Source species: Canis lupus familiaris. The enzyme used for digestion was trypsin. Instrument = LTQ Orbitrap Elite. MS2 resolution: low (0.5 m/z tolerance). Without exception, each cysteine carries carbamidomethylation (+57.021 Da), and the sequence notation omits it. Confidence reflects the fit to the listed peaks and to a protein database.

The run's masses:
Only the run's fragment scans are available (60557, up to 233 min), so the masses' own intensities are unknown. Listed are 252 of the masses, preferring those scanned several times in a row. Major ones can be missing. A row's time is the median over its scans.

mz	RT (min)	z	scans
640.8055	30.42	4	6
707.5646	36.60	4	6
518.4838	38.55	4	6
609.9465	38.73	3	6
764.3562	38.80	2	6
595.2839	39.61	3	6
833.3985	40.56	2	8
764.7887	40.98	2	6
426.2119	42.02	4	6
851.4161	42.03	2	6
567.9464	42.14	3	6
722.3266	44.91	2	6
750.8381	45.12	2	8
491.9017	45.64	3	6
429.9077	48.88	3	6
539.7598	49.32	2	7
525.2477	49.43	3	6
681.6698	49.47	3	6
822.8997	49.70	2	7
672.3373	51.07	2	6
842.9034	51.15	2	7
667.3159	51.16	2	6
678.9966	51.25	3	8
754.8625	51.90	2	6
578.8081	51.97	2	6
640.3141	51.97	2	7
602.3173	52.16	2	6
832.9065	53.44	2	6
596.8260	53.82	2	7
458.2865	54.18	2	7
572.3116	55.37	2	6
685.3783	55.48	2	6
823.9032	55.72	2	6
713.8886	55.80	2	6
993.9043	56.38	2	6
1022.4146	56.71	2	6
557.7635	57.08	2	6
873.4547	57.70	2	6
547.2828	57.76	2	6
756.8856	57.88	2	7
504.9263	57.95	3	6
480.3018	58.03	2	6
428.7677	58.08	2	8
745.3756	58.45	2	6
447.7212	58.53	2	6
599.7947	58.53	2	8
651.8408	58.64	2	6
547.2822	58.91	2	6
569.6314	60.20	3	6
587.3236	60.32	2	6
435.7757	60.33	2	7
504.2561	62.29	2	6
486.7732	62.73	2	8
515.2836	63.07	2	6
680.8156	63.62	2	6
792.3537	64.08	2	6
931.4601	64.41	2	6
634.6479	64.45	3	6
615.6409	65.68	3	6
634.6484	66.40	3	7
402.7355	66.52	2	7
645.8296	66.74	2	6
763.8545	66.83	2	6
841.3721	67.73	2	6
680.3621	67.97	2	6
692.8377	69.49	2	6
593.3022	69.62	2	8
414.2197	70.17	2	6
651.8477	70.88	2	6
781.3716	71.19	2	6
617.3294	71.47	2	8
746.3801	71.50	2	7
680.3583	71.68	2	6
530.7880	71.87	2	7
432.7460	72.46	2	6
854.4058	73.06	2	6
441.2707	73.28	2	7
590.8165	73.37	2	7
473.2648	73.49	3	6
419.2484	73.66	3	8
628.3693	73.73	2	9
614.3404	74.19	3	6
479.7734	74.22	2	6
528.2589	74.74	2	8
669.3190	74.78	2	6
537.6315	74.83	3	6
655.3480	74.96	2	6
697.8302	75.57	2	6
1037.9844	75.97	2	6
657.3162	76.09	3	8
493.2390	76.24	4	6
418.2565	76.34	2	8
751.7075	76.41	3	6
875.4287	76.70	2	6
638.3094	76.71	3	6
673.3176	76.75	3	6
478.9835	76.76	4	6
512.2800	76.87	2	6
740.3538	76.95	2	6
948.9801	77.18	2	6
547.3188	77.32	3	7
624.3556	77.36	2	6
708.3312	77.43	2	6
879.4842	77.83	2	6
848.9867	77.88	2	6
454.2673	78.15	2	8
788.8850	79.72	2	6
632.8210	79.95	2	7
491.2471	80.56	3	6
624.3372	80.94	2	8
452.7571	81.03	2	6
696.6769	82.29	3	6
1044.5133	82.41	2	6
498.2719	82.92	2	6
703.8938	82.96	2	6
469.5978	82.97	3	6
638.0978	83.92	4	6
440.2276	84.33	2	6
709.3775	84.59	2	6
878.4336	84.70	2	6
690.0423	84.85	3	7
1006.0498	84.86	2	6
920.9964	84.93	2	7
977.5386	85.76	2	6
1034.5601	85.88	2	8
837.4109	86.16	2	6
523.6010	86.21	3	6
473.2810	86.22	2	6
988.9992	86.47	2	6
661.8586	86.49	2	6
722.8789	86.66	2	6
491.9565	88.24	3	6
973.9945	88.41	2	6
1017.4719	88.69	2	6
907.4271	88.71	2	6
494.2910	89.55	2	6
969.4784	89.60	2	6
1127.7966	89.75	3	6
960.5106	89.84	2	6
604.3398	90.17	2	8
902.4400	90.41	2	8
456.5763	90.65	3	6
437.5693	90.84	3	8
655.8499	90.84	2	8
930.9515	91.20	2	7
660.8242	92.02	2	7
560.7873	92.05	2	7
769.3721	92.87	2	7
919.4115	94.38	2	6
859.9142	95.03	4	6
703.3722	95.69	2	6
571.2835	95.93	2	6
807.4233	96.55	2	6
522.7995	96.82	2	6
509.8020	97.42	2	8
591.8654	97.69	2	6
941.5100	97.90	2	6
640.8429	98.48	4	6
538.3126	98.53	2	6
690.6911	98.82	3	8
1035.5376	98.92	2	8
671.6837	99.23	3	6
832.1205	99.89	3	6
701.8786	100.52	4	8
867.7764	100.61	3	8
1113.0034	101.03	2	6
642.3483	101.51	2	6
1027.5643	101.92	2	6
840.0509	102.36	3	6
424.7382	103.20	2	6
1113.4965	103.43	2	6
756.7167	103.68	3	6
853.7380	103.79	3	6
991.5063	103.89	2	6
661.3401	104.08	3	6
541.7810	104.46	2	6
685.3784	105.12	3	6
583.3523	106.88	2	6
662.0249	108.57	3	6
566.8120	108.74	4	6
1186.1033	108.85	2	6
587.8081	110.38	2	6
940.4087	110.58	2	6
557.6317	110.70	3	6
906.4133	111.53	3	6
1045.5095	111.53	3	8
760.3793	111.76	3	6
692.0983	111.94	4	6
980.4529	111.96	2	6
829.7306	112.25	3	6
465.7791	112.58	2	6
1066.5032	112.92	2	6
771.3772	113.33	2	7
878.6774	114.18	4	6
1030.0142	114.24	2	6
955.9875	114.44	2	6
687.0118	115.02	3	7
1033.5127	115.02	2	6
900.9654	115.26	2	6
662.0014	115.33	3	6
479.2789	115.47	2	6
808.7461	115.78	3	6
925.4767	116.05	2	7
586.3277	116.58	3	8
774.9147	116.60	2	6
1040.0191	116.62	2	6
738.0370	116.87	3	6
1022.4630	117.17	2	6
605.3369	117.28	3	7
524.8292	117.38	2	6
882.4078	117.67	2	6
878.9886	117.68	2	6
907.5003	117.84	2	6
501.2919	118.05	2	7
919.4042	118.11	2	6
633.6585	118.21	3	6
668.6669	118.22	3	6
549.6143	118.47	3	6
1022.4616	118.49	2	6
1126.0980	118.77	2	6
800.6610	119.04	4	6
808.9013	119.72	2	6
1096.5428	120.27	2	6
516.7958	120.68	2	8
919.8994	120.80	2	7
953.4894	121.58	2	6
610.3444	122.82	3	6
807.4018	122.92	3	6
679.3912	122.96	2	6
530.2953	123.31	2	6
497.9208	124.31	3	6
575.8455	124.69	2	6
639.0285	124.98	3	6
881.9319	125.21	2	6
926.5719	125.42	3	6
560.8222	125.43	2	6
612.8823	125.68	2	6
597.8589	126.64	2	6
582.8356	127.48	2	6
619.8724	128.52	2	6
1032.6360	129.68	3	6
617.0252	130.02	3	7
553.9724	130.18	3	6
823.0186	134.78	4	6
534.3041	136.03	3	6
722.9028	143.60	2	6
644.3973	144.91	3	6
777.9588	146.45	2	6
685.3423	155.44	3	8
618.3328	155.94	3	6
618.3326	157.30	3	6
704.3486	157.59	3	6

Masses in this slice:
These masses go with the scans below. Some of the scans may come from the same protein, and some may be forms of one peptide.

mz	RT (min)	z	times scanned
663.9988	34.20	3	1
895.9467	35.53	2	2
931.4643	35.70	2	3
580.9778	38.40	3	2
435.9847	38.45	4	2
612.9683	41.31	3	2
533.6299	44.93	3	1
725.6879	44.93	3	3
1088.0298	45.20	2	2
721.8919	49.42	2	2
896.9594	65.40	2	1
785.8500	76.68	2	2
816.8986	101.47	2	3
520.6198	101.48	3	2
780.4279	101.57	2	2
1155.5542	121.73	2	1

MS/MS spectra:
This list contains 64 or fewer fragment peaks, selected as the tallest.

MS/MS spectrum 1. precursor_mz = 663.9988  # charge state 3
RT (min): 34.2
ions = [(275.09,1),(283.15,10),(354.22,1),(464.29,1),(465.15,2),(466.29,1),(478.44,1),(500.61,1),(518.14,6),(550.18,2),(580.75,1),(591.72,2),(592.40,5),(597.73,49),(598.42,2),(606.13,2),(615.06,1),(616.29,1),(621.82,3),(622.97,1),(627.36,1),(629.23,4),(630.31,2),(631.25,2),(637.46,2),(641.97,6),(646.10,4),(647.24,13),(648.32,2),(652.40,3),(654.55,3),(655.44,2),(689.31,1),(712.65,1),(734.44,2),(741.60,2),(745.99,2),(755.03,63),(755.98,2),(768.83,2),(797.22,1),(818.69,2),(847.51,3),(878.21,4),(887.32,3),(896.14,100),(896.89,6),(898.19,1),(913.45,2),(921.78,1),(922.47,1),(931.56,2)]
Rank 1: QAPGQPEAGAGREPSGPGQAK, probability 0.99
Protein: Ladinin 1 (A0A8C0QCZ5)
Annotation:
597.73 y19+++
641.97 y14++
755.03 y16++
847.51 y18++
896.14 y19++
913.45 b20-H2O++

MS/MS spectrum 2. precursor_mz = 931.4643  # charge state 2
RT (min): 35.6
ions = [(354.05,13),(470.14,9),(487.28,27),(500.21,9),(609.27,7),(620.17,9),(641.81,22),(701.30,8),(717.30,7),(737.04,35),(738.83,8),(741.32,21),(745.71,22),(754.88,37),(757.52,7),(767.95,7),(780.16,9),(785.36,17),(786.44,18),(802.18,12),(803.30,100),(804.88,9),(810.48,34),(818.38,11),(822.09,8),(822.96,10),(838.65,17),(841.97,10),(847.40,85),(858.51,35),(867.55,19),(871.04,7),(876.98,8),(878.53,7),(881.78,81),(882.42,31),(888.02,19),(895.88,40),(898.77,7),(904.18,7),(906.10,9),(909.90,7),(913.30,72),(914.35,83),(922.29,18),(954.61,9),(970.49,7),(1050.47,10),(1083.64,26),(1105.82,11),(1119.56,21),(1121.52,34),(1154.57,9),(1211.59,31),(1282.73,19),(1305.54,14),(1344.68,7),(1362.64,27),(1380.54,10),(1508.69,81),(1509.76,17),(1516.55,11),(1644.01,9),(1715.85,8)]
Against scan 1, this peptide measures about 128.06 Da lighter. The peaks in common include that scan's y14++, y16++, y18++ and y19++.
Rank 1: APGQPEAGAGREPSGPGQAK, probability 0.99
Protein: Ladinin 1 (A0A8C0QCZ5)
Annotation:
354.05 b4
500.21 y5
641.81 y14++
741.32 y8
754.88 y16++
818.38 b10-H2O
822.96 b18++
847.40 y18++
858.51 b19++
895.88 y19++
922.29 precursor-H2O++
1083.64 y11
1121.52 b12
1154.57 y12
1211.59 y13
1282.73 y14
1305.54 b14
1344.68 b15-H2O
1362.64 b15
1508.69 y16
1509.76 y16 iso1
1715.85 b19

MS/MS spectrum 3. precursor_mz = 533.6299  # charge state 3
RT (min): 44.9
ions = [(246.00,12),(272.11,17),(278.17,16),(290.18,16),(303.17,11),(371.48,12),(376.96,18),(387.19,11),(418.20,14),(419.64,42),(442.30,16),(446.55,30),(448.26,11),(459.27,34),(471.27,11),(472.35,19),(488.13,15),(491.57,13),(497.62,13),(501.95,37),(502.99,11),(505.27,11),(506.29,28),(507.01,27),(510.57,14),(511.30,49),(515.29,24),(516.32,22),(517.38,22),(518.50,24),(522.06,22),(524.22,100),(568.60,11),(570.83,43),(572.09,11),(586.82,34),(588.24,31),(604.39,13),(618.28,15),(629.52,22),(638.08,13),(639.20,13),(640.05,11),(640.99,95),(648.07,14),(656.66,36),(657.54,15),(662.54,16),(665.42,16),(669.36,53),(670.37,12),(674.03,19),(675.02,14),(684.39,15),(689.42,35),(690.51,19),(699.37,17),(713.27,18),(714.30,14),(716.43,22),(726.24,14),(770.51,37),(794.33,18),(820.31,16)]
Rank 1: RRLESQLQEVQGR, probability 0.90
Protein: Myosin heavy chain 14 (MYH14, A0A8C0SH75)
Annotation:
442.30 b7++ or y4-NH3
459.27 y4
506.29 b8++
570.83 b9++
588.24 y5
684.39 b11++
716.43 y6
770.51 b6

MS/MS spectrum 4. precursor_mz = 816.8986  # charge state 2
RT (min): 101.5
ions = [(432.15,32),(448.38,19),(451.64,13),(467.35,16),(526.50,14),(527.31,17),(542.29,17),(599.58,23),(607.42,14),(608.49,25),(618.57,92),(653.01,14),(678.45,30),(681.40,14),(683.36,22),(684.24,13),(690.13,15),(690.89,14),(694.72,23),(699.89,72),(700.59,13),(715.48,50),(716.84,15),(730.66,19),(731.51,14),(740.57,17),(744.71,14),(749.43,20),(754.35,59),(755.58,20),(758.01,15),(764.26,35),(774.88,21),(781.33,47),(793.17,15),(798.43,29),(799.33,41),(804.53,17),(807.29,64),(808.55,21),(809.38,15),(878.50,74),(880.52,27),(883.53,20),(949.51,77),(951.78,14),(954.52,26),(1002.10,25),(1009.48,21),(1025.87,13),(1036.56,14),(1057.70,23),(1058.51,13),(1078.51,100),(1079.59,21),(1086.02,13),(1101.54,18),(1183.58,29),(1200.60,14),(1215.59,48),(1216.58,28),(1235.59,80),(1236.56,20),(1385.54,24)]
Rank 1: AMTLHEAEAFVGAER with an M+1 precursor, probability 0.99
Protein: Plexin-B2 (PLXNB2, A0A8C0SRY6)
Annotation:
432.15 y4
608.49 y11++
678.45 y6
683.36 b6
684.24 b6 iso1
715.48 y13++
749.43 y7
754.35 b7
781.33 y14++
807.29 precursor-H2O++
878.50 y8
883.53 b8
949.51 y9
954.52 b9
1078.51 y10
1079.59 y10 iso1
1101.54 b10
1200.60 b11
1215.59 y11
1216.58 y11 iso1

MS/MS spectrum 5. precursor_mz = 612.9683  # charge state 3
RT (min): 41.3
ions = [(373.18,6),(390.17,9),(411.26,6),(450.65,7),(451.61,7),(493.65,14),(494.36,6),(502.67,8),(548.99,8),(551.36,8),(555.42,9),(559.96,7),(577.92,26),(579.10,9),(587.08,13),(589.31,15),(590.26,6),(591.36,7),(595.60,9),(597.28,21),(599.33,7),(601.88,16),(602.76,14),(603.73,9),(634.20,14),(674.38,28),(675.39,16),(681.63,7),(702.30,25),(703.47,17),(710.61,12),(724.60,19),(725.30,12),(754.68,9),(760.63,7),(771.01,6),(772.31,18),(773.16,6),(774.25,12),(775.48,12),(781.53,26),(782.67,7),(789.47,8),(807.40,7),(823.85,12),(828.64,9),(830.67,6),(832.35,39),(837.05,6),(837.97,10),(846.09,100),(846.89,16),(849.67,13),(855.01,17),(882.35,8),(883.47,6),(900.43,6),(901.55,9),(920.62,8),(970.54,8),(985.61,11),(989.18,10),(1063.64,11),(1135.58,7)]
Rank 1: SSREEIFAQNRENEK, probability 0.99
Protein: Myosin heavy chain 14 (MYH14, A0A8C0SH75)
Annotation:
390.17 y3
589.31 b5
590.26 b5 iso1
674.38 a6
702.30 b6
724.60 b12++
772.31 y6-NH3 or b13-H2O++
781.53 b13++
789.47 y6
832.35 y13++
837.05 b14-H2O++
846.09 b14++
900.43 y7-NH3
920.62 b8
970.54 y8-H2O
1135.58 y9

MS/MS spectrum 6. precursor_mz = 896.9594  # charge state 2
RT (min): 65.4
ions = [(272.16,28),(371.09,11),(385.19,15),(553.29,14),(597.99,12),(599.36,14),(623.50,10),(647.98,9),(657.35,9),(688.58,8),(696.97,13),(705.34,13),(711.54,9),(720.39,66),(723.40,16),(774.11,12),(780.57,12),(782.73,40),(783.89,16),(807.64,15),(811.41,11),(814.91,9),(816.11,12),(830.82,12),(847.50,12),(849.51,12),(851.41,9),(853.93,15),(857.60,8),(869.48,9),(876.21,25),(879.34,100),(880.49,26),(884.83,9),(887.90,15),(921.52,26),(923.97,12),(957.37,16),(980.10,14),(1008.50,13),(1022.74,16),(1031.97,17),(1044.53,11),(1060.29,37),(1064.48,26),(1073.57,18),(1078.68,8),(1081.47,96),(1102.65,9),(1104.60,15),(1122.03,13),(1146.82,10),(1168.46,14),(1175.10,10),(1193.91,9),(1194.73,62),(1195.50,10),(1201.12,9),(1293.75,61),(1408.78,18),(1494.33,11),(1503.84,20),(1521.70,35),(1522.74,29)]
Rank 1: VEGDVVICNSPHTIPR, probability 0.99
Protein: Plexin-B2 (PLXNB2, A0A8C0SRY6)
Annotation:
272.16 y2
385.19 y3
597.99 y10++
599.36 b6
623.50 y5
696.97 y12++
720.39 y6
782.73 y14++
807.64 y7
847.50 y15++
887.90 precursor-H2O++
921.52 y8
1064.48 y9-NH3
1073.57 b10
1081.47 y9
1194.73 y10
1293.75 y11
1408.78 b13
1503.84 b14-H2O
1521.70 b14
1522.74 b14 iso1

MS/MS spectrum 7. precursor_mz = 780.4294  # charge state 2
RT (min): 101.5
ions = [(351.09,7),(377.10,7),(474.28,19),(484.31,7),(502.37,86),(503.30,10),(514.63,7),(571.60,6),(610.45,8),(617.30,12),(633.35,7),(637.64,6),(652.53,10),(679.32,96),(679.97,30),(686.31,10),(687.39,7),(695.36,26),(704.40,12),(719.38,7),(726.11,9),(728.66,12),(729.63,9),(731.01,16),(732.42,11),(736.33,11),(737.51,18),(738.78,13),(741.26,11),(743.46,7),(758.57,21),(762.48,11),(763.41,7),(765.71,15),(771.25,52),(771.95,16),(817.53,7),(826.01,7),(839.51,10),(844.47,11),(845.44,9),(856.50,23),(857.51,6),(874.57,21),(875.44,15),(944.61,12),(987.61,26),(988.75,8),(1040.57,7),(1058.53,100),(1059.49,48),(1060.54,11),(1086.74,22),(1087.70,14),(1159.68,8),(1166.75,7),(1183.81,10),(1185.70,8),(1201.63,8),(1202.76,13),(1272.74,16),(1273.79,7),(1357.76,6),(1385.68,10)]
Rank 1: SDRDVLGISDTLIR, probability 0.99
Protein: Cystathionine gamma-lyase (A0A8C0PZ55)
Annotation:
474.28 b4
484.31 y4-H2O
502.37 y4
503.30 y4 iso1
617.30 y5
679.32 y12++
686.31 b6
704.40 y6
743.46 b7
771.25 precursor-H2O++
817.53 y7
839.51 b8-NH3
856.50 b8
874.57 y8
875.44 y8 iso1
987.61 y9
988.75 y9 iso1
1040.57 b10-H2O
1058.53 b10
1059.49 b10 iso1
1086.74 y10
1087.70 y10 iso1
1159.68 b11
1201.63 y11
1272.74 b12
1273.79 b12 iso1
1385.68 b13

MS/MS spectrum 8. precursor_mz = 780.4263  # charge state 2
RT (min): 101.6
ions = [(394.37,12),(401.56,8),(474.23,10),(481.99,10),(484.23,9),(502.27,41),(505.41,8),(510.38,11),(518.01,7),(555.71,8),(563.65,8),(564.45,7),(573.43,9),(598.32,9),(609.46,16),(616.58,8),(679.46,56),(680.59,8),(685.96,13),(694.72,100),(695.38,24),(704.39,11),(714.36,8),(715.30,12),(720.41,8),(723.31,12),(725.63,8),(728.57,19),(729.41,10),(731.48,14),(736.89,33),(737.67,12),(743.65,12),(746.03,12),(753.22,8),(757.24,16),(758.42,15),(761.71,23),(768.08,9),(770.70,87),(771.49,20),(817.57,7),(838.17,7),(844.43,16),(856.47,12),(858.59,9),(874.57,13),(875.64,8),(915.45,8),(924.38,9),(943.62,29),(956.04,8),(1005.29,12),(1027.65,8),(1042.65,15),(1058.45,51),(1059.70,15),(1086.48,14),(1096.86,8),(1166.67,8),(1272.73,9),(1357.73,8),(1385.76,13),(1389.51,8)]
The same precursor as scan 7 and at about the same time. Shared peaks include scan 7's b12, b13, y4, y6, y7, y8, y10 and y12++.
Rank 1: SDRDVLGISDTLIR, probability 0.99
Protein: Cystathionine gamma-lyase (A0A8C0PZ55)
Annotation:
474.23 b4
484.23 y4-H2O
502.27 y4
573.43 b5
679.46 y12++
704.39 y6
736.89 y13++
817.57 y7
856.47 b8
874.57 y8
875.64 y8 iso1
915.45 a9
943.62 b9
1058.45 b10
1086.48 y10
1272.73 b12
1357.73 y12
1385.76 b13

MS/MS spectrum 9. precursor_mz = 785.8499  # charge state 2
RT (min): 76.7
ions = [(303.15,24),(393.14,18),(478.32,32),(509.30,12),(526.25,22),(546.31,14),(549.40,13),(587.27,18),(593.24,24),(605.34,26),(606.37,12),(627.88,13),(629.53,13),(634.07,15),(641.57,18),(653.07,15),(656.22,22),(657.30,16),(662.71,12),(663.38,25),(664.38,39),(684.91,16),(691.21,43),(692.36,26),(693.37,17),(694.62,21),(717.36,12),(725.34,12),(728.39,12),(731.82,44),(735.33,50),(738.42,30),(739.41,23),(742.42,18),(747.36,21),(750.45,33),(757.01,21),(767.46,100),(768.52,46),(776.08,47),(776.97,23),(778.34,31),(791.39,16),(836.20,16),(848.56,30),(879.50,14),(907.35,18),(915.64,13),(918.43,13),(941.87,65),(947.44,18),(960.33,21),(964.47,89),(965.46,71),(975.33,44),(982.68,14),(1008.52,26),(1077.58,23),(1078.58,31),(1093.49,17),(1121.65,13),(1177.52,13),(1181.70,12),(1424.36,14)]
Rank 1: SDCSLCLAADPAYK, probability 0.99
Protein: Plexin-B2 (PLXNB2, A0A8C0SRY6)
Annotation:
478.32 y4
593.24 y5
664.38 y6
684.91 y12++
717.36 y7-H2O
735.33 y7
742.42 y13++
848.56 y8
907.35 b8
960.33 b9-H2O
1008.52 y9
1093.49 b10
1121.65 y10

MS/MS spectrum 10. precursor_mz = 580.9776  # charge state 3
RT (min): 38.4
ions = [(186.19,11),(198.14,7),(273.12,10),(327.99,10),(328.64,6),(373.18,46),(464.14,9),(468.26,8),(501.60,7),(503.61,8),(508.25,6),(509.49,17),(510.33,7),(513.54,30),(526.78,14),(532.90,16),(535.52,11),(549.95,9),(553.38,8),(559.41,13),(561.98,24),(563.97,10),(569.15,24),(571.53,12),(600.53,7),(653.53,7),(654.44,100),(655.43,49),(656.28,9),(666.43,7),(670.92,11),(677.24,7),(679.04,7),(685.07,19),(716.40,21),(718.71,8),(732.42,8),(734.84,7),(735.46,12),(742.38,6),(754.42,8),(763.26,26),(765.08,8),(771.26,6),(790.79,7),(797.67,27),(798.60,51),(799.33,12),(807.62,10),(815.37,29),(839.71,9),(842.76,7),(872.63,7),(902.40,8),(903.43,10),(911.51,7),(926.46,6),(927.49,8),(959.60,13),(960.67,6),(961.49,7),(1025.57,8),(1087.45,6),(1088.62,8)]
Rank 1: GSAGGKEEVSGKPALPEK, probability 0.99
Protein: Ladinin 1 (A0A8C0QCZ5)
Annotation:
198.14 b3-H2O
273.12 b4
327.99 y6++
373.18 y3
464.14 y9++
468.26 y4-H2O
509.49 y15+++
513.54 y10++
535.52 b12-H2O++
559.41 a7
654.44 y6
655.43 y6 iso1
685.07 b15++
716.40 b8
754.42 y15-H2O++
799.33 y16++
815.37 b9
839.71 y8
842.76 y17++
902.40 b10
926.46 y9
959.60 b11
960.67 b11 iso1
1025.57 y10
1087.45 b12

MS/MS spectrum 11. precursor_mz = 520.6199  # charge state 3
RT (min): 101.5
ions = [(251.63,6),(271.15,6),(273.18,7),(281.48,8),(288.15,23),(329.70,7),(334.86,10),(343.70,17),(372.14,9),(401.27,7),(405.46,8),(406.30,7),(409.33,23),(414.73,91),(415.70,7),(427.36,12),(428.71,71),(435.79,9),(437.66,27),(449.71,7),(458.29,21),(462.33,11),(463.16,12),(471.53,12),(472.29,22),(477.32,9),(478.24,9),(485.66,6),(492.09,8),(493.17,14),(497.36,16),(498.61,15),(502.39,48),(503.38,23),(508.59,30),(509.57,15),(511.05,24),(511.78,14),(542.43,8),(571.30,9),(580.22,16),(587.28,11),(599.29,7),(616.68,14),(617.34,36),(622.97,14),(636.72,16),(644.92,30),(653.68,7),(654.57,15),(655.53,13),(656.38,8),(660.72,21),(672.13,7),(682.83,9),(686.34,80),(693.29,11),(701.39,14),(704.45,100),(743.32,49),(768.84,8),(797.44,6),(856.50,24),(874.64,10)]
The same neutral mass as scan 8, in a different charge state and at about the same time. Recurring here: scan 8's y4, y6 and y8.
Rank 1: SDRDVLGISDTLIR, probability 0.99
Protein: Cystathionine gamma-lyase (A0A8C0PZ55)
Annotation:
251.63 y4++
271.15 y2-NH3
288.15 y2
343.70 b6++
372.14 b7++
401.27 y3
409.33 y7++
428.71 b8++
437.66 y8++
472.29 b9++
502.39 y4
571.30 b11-H2O++
580.22 b11++
599.29 y5-H2O
617.34 y5
636.72 b12++
686.34 b6
693.29 b13++
704.45 y6
743.32 b7
856.50 b8 or y8-H2O
874.64 y8

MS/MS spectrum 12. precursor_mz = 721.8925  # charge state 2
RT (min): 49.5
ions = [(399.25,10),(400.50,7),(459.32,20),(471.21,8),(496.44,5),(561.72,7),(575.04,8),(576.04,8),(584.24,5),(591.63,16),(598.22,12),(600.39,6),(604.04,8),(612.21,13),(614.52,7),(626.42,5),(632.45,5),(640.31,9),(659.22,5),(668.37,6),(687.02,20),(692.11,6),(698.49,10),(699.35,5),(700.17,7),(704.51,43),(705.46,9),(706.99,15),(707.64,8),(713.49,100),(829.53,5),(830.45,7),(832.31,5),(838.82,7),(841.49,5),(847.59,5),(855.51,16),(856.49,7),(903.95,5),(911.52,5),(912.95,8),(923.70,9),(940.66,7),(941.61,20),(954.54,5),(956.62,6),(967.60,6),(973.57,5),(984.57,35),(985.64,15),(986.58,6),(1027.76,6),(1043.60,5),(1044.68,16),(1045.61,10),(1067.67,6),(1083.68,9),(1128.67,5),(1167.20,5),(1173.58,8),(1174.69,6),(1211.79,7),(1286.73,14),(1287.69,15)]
Rank 1: RLESQLQEVQGR, probability 0.99
Protein: Myosin heavy chain 14 (MYH14, A0A8C0SH75)
Annotation:
399.25 b3
459.32 y4
614.52 b5
698.49 y6-H2O
829.53 y7
855.51 b7
856.49 b7 iso1
967.60 b8-NH3
984.57 b8
985.64 b8 iso1
1044.68 y9
1045.61 y9 iso1
1083.68 b9
1173.58 y10
1174.69 y10 iso1
1211.79 b10
1286.73 y11

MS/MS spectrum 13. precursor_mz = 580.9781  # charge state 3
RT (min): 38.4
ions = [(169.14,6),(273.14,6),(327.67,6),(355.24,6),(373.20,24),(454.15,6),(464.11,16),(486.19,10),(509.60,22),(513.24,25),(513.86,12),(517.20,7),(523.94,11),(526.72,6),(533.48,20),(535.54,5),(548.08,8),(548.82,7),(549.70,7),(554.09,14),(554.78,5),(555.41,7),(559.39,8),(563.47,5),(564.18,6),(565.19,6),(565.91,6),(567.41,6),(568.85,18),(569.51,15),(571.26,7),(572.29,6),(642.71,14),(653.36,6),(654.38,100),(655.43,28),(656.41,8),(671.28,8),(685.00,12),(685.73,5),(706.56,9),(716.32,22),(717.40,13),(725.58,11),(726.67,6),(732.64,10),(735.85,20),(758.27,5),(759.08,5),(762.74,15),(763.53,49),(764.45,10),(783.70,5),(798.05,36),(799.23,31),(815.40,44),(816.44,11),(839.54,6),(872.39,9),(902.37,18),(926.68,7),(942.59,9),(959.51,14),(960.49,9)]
Same precursor as scan 10 and at about the same time. Shared peaks include scan 10's b15++, y3, y6, y6++, y8, y9++, y10++ and y15+++.
Rank 1: GSAGGKEEVSGKPALPEK, probability 0.99
Protein: Ladinin 1 (A0A8C0QCZ5)
Annotation:
273.14 b4
327.67 y6++
355.24 y3-H2O
373.20 y3
464.11 y9++
486.19 y4
509.60 y15+++
513.24 y10++
568.85 y11-H2O++
642.71 y12++
654.38 y6
655.43 y6 iso1
685.00 b15++
706.56 y13++
716.32 b8
717.40 b8 iso1
763.53 y15++
798.05 b17++
815.40 b9
816.44 b9 iso1
839.54 y8
902.37 b10
959.51 b11
960.49 b11 iso1

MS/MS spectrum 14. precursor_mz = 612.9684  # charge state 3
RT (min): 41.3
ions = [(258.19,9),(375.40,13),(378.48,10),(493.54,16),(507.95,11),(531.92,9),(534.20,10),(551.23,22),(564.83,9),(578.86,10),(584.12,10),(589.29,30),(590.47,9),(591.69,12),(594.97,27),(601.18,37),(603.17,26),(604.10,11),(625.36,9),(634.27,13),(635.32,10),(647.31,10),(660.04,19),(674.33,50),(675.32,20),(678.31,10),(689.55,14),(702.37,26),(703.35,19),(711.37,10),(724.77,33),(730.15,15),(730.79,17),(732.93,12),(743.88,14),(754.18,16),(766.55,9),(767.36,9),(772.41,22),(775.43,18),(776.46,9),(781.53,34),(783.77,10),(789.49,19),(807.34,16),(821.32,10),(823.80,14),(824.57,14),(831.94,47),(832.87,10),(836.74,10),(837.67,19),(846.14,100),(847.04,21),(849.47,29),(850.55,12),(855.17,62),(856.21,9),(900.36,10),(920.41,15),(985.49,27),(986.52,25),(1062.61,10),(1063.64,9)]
Same precursor as scan 5 and at about the same time. The peaks in common include scan 5's b5, b6, b8, b12++, b13++, b14++, y6 and y13++.
Rank 1: SSREEIFAQNRENEK, probability 0.99
Protein: Myosin heavy chain 14 (MYH14, A0A8C0SH75)
Annotation:
258.19 y2-H2O
589.29 b5
590.47 b5 iso1
660.04 b11++
674.33 a6
675.32 y5
689.55 y11++
702.37 b6
724.77 b12++
754.18 y12++
772.41 y6-NH3 or b13-H2O++
781.53 b13++
789.49 y6
831.94 y13++
846.14 b14++
849.47 b7
850.55 b7 iso1
920.41 b8

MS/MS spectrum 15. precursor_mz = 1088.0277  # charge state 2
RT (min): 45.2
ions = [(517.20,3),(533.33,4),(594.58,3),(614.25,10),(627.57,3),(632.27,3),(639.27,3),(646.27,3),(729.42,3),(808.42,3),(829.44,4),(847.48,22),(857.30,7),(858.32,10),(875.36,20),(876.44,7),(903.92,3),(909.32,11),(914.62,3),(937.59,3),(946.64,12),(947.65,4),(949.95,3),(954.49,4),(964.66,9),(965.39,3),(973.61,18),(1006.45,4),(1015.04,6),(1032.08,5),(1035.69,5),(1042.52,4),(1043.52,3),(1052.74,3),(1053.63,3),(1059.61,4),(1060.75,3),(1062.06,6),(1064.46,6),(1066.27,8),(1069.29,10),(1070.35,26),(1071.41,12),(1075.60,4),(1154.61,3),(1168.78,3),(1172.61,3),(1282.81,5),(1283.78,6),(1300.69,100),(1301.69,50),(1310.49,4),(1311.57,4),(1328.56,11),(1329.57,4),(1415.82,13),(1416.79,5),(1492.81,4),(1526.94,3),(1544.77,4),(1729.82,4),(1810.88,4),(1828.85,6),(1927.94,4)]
Rank 1: TQESGEQDPQEVGKESVVTK, probability 0.99
Protein: Ladinin 1 (A0A8C0QCZ5)
Annotation:
533.33 y5
614.25 b6-H2O
632.27 b6
829.44 y8-H2O
847.48 y8
857.30 b8-H2O
858.32 b8-NH3
875.36 b8
876.44 b8 iso1
909.32 y17++
946.64 y9
947.65 y9 iso1
954.49 b9-H2O
964.66 b18++ or y18-H2O++
973.61 y18++
1075.60 y10
1282.81 y12-H2O
1283.78 y12-NH3
1300.69 y12
1301.69 y12 iso1
1310.49 b12-H2O
1311.57 b12-NH3
1328.56 b12
1329.57 b12 iso1
1415.82 y13
1416.79 y13 iso1
1810.88 b17-H2O
1828.85 b17

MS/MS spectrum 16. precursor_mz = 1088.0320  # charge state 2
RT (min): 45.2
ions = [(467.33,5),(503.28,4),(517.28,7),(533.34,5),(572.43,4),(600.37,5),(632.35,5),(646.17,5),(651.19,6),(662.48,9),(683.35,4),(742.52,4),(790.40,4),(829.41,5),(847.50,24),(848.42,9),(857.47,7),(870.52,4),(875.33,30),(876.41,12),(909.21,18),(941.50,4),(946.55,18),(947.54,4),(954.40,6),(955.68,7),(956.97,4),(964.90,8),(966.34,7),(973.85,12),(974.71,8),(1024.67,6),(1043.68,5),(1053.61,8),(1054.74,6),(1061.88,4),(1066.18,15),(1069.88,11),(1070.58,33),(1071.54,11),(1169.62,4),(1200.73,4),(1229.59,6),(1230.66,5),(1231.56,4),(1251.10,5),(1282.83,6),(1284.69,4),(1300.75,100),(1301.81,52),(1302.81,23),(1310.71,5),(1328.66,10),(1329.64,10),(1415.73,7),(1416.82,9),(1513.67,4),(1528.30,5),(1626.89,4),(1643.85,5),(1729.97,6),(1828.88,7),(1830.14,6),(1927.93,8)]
The same precursor as scan 15 and at about the same time. Recurring here: scan 15's b17, y5, y8, y9, y12, y13, y17++ and y18++.
Rank 1: TQESGEQDPQEVGKESVVTK, probability 0.99
Protein: Ladinin 1 (A0A8C0QCZ5)
Annotation:
503.28 b5
533.34 y5
632.35 b6
662.48 y6
790.40 y7
829.41 y8-H2O
847.50 y8
848.42 y8 iso1
857.47 b8-H2O
875.33 b8
876.41 b8 iso1
909.21 y17++
946.55 y9
947.54 y9 iso1
954.40 b9-H2O
973.85 y18++
1229.59 b11
1230.66 b11 iso1
1282.83 y12-H2O
1300.75 y12
1301.81 y12 iso1
1310.71 b12-H2O
1328.66 b12
1329.64 b12 iso1
1415.73 y13
1513.67 b14
1729.97 y16
1828.88 b17

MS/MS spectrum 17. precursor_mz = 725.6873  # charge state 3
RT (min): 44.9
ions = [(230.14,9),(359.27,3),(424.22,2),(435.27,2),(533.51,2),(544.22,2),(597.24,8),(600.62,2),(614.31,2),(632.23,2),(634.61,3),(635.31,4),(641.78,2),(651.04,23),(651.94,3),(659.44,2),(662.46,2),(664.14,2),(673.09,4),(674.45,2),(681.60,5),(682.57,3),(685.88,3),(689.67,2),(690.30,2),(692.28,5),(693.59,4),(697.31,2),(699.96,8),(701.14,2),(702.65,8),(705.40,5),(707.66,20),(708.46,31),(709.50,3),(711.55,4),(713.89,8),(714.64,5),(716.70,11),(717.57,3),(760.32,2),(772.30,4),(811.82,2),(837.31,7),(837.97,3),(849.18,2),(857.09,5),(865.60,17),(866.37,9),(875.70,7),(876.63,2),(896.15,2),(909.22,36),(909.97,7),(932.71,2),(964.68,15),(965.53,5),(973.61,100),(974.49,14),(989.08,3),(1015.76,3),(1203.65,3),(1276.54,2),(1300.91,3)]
Same neutral mass as scan 15, in a different charge state and at about the same time. The peaks in common include that scan's b6, y5, y12, y17++ and y18++.
Rank 1: TQESGEQDPQEVGKESVVTK, probability 0.99
Protein: Ladinin 1 (A0A8C0QCZ5)
Annotation:
230.14 b2
533.51 y5
614.31 b6-H2O
632.23 b6
651.04 y12++
662.46 y6
708.46 y13++
760.32 b7
865.60 y16++ or b16++
909.22 y17++
964.68 b18++ or y18-H2O++
973.61 y18++
1203.65 y11
1300.91 y12

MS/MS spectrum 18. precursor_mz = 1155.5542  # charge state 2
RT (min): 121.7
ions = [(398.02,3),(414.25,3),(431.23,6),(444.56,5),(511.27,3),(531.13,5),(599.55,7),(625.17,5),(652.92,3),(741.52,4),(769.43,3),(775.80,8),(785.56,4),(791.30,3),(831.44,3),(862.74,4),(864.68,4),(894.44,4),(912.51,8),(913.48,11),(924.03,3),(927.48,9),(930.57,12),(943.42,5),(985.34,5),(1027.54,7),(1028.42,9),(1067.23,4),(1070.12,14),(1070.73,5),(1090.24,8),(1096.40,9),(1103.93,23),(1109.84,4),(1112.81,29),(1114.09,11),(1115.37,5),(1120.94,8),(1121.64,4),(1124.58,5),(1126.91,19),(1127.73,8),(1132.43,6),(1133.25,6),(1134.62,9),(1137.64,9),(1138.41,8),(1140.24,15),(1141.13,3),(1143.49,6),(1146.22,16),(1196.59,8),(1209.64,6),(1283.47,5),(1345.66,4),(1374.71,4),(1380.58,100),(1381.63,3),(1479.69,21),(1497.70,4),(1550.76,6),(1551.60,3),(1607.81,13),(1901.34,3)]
Rank 1: FLQNSIGAVPSPVDCYLCNR, probability 0.90
Protein: Cystathionine gamma-lyase (A0A8C0PZ55)
Annotation:
431.23 y3-H2O
775.80 y13++
831.44 b8
912.51 b9-H2O
913.48 b9-NH3
930.57 b9
1027.54 b10
1196.59 y9
1283.47 y10
1380.58 y11
1381.63 y11 iso1
1479.69 y12
1550.76 y13
1551.60 y13 iso1
1607.81 y14

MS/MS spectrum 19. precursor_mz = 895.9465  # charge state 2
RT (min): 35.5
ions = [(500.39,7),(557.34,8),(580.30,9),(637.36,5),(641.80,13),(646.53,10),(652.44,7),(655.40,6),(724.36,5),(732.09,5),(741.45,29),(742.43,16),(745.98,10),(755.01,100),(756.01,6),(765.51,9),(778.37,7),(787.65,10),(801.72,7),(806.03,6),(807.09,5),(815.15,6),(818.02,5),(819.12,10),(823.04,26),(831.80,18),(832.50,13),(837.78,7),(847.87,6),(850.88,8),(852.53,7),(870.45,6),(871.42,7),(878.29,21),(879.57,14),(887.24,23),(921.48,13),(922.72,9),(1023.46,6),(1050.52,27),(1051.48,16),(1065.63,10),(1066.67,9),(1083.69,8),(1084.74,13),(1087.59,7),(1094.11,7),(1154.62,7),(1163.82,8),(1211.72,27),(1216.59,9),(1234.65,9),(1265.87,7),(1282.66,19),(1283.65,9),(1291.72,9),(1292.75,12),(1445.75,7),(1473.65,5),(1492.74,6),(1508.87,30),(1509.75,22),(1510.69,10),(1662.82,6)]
Relative to scan 2, the neutral mass is about 71.04 Da lighter. Shared peaks include that scan's y8, y11, y12, y13, y14, y14++, y16 and y16++. Moved by the same mass, divided by the ion's charge: scan 2's b12 to 1050.52 (b11 here), b14 to 1234.65 (b13 here), b15 to 1291.72 (b14 here), b18++ to 787.65 (b17++ here), b19++ to 823.04 (b18++ here).
Rank 1: PGQPEAGAGREPSGPGQAK, probability 0.99
Protein: Ladinin 1 (A0A8C0QCZ5)
Annotation:
500.39 y5
557.34 y6
580.30 b6
637.36 b7
641.80 y14++
646.53 b14++
724.36 y8-NH3
741.45 y8
742.43 y8 iso1
745.98 y16-H2O++
755.01 y16++
765.51 b9
787.65 b17++
819.12 y17++
823.04 b18++
852.53 y9-H2O
870.45 y9
887.24 precursor-H2O++
921.48 b10
1050.52 b11
1051.48 b11 iso1
1065.63 y11-H2O
1083.69 y11
1154.62 y12
1211.72 y13
1216.59 b13-H2O
1234.65 b13
1282.66 y14
1283.65 y14 iso1
1291.72 b14
1445.75 b16
1508.87 y16
1509.75 y16 iso1

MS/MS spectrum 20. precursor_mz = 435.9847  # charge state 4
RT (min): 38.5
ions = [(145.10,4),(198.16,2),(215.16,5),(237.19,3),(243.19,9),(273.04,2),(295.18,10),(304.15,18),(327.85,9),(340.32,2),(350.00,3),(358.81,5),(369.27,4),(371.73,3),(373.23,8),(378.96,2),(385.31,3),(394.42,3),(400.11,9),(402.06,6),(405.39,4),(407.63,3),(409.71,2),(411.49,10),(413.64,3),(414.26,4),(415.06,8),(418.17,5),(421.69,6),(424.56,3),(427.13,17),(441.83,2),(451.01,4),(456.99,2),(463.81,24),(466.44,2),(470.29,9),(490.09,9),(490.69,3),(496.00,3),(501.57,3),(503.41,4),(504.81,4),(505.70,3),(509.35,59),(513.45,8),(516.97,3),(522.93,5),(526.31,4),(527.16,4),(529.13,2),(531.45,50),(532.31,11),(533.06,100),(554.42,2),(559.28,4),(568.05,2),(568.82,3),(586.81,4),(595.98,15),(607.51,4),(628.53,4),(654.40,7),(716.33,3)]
The same neutral mass as scan 10, at another charge and at about the same time. Shared peaks include that scan's b4, b8, y3, y6, y6++, y9++, y10++ and y15+++.
Rank 1: GSAGGKEEVSGKPALPEK, probability 0.99
Protein: Ladinin 1 (A0A8C0QCZ5)
Annotation:
145.10 b2
273.04 b4
327.85 y6++
373.23 y3
463.81 y9++
509.35 y15+++
513.45 y10++
533.06 y16+++
654.40 y6
716.33 b8

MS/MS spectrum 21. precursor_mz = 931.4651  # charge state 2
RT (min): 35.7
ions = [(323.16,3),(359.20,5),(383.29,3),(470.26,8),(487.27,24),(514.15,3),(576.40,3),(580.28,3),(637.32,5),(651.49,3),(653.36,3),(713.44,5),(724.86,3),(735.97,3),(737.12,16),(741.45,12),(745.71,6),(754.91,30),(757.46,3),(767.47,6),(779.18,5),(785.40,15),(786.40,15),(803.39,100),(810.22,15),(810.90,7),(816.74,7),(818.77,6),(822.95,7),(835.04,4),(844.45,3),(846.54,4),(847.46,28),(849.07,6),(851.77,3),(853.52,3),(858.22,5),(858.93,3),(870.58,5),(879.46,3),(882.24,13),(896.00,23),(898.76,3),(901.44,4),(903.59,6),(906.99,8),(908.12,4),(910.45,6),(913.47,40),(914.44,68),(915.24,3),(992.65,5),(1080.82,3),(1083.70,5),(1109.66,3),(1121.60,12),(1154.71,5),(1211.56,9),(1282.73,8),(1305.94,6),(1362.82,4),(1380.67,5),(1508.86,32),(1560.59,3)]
The same precursor as scan 2 and at about the same time. Recurring here: that scan's y11, y12, y13, y14, y16, y16++, y18++ and y19++.
Rank 1: APGQPEAGAGREPSGPGQAK, probability 0.99
Protein: Ladinin 1 (A0A8C0QCZ5)
Annotation:
580.28 b6
651.49 b7
741.45 y8
754.91 y16++
810.22 y17-H2O++
847.46 y18++
853.52 y9-NH3
870.58 y9
896.00 y19++
992.65 b11
1083.70 y11
1121.60 b12
1154.71 y12
1211.56 y13
1282.73 y14
1362.82 b15
1508.86 y16

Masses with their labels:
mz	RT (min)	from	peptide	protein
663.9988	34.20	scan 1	QAPGQPEAGAGREPSGPGQAK	Ladinin 1 (A0A8C0QCZ5)
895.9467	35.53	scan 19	PGQPEAGAGREPSGPGQAK	Ladinin 1 (A0A8C0QCZ5)
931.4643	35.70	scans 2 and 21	APGQPEAGAGREPSGPGQAK	Ladinin 1 (A0A8C0QCZ5)
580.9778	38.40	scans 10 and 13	GSAGGKEEVSGKPALPEK	Ladinin 1 (A0A8C0QCZ5)
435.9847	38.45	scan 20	GSAGGKEEVSGKPALPEK	Ladinin 1 (A0A8C0QCZ5)
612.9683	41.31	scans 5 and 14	SSREEIFAQNRENEK	MYH14
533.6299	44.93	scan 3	RRLESQLQEVQGR	MYH14
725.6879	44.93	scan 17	TQESGEQDPQEVGKESVVTK	Ladinin 1 (A0A8C0QCZ5)
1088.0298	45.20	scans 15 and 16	TQESGEQDPQEVGKESVVTK	Ladinin 1 (A0A8C0QCZ5)
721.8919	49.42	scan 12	RLESQLQEVQGR	MYH14
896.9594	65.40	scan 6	VEGDVVICNSPHTIPR	PLXNB2
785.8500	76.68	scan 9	SDCSLCLAADPAYK	PLXNB2
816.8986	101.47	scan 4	AMTLHEAEAFVGAER with an M+1 precursor	PLXNB2
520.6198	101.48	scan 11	SDRDVLGISDTLIR	Cystathionine gamma-lyase (A0A8C0PZ55)
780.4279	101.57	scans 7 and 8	SDRDVLGISDTLIR	Cystathionine gamma-lyase (A0A8C0PZ55)
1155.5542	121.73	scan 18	FLQNSIGAVPSPVDCYLCNR	Cystathionine gamma-lyase (A0A8C0PZ55)

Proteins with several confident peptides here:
- Scans 1, 2, 10, 13, 15, 16, 17, 19, 20 and 21: 5 peptides of Ladinin 1 (A0A8C0QCZ5). These scans cover residues 262-282, 307-324 and 607-626 of its 906 residues.
- Scans 3, 5, 12 and 14: 3 peptides of Myosin heavy chain 14 (MYH14, A0A8C0SH75). These scans cover residues 1342-1354 and 1753-1767 of its 2065 residues.
- Scans 4, 6 and 9: 3 peptides of Plexin-B2 (PLXNB2, A0A8C0SRY6). These scans cover residues 680-695, 878-891 and 1236-1250 of its 1952 residues.
- Scans 7, 8, 11 and 18: 2 peptides of Cystathionine gamma-lyase (A0A8C0PZ55). These scans cover residues 602-621 and 726-739 of its 769 residues.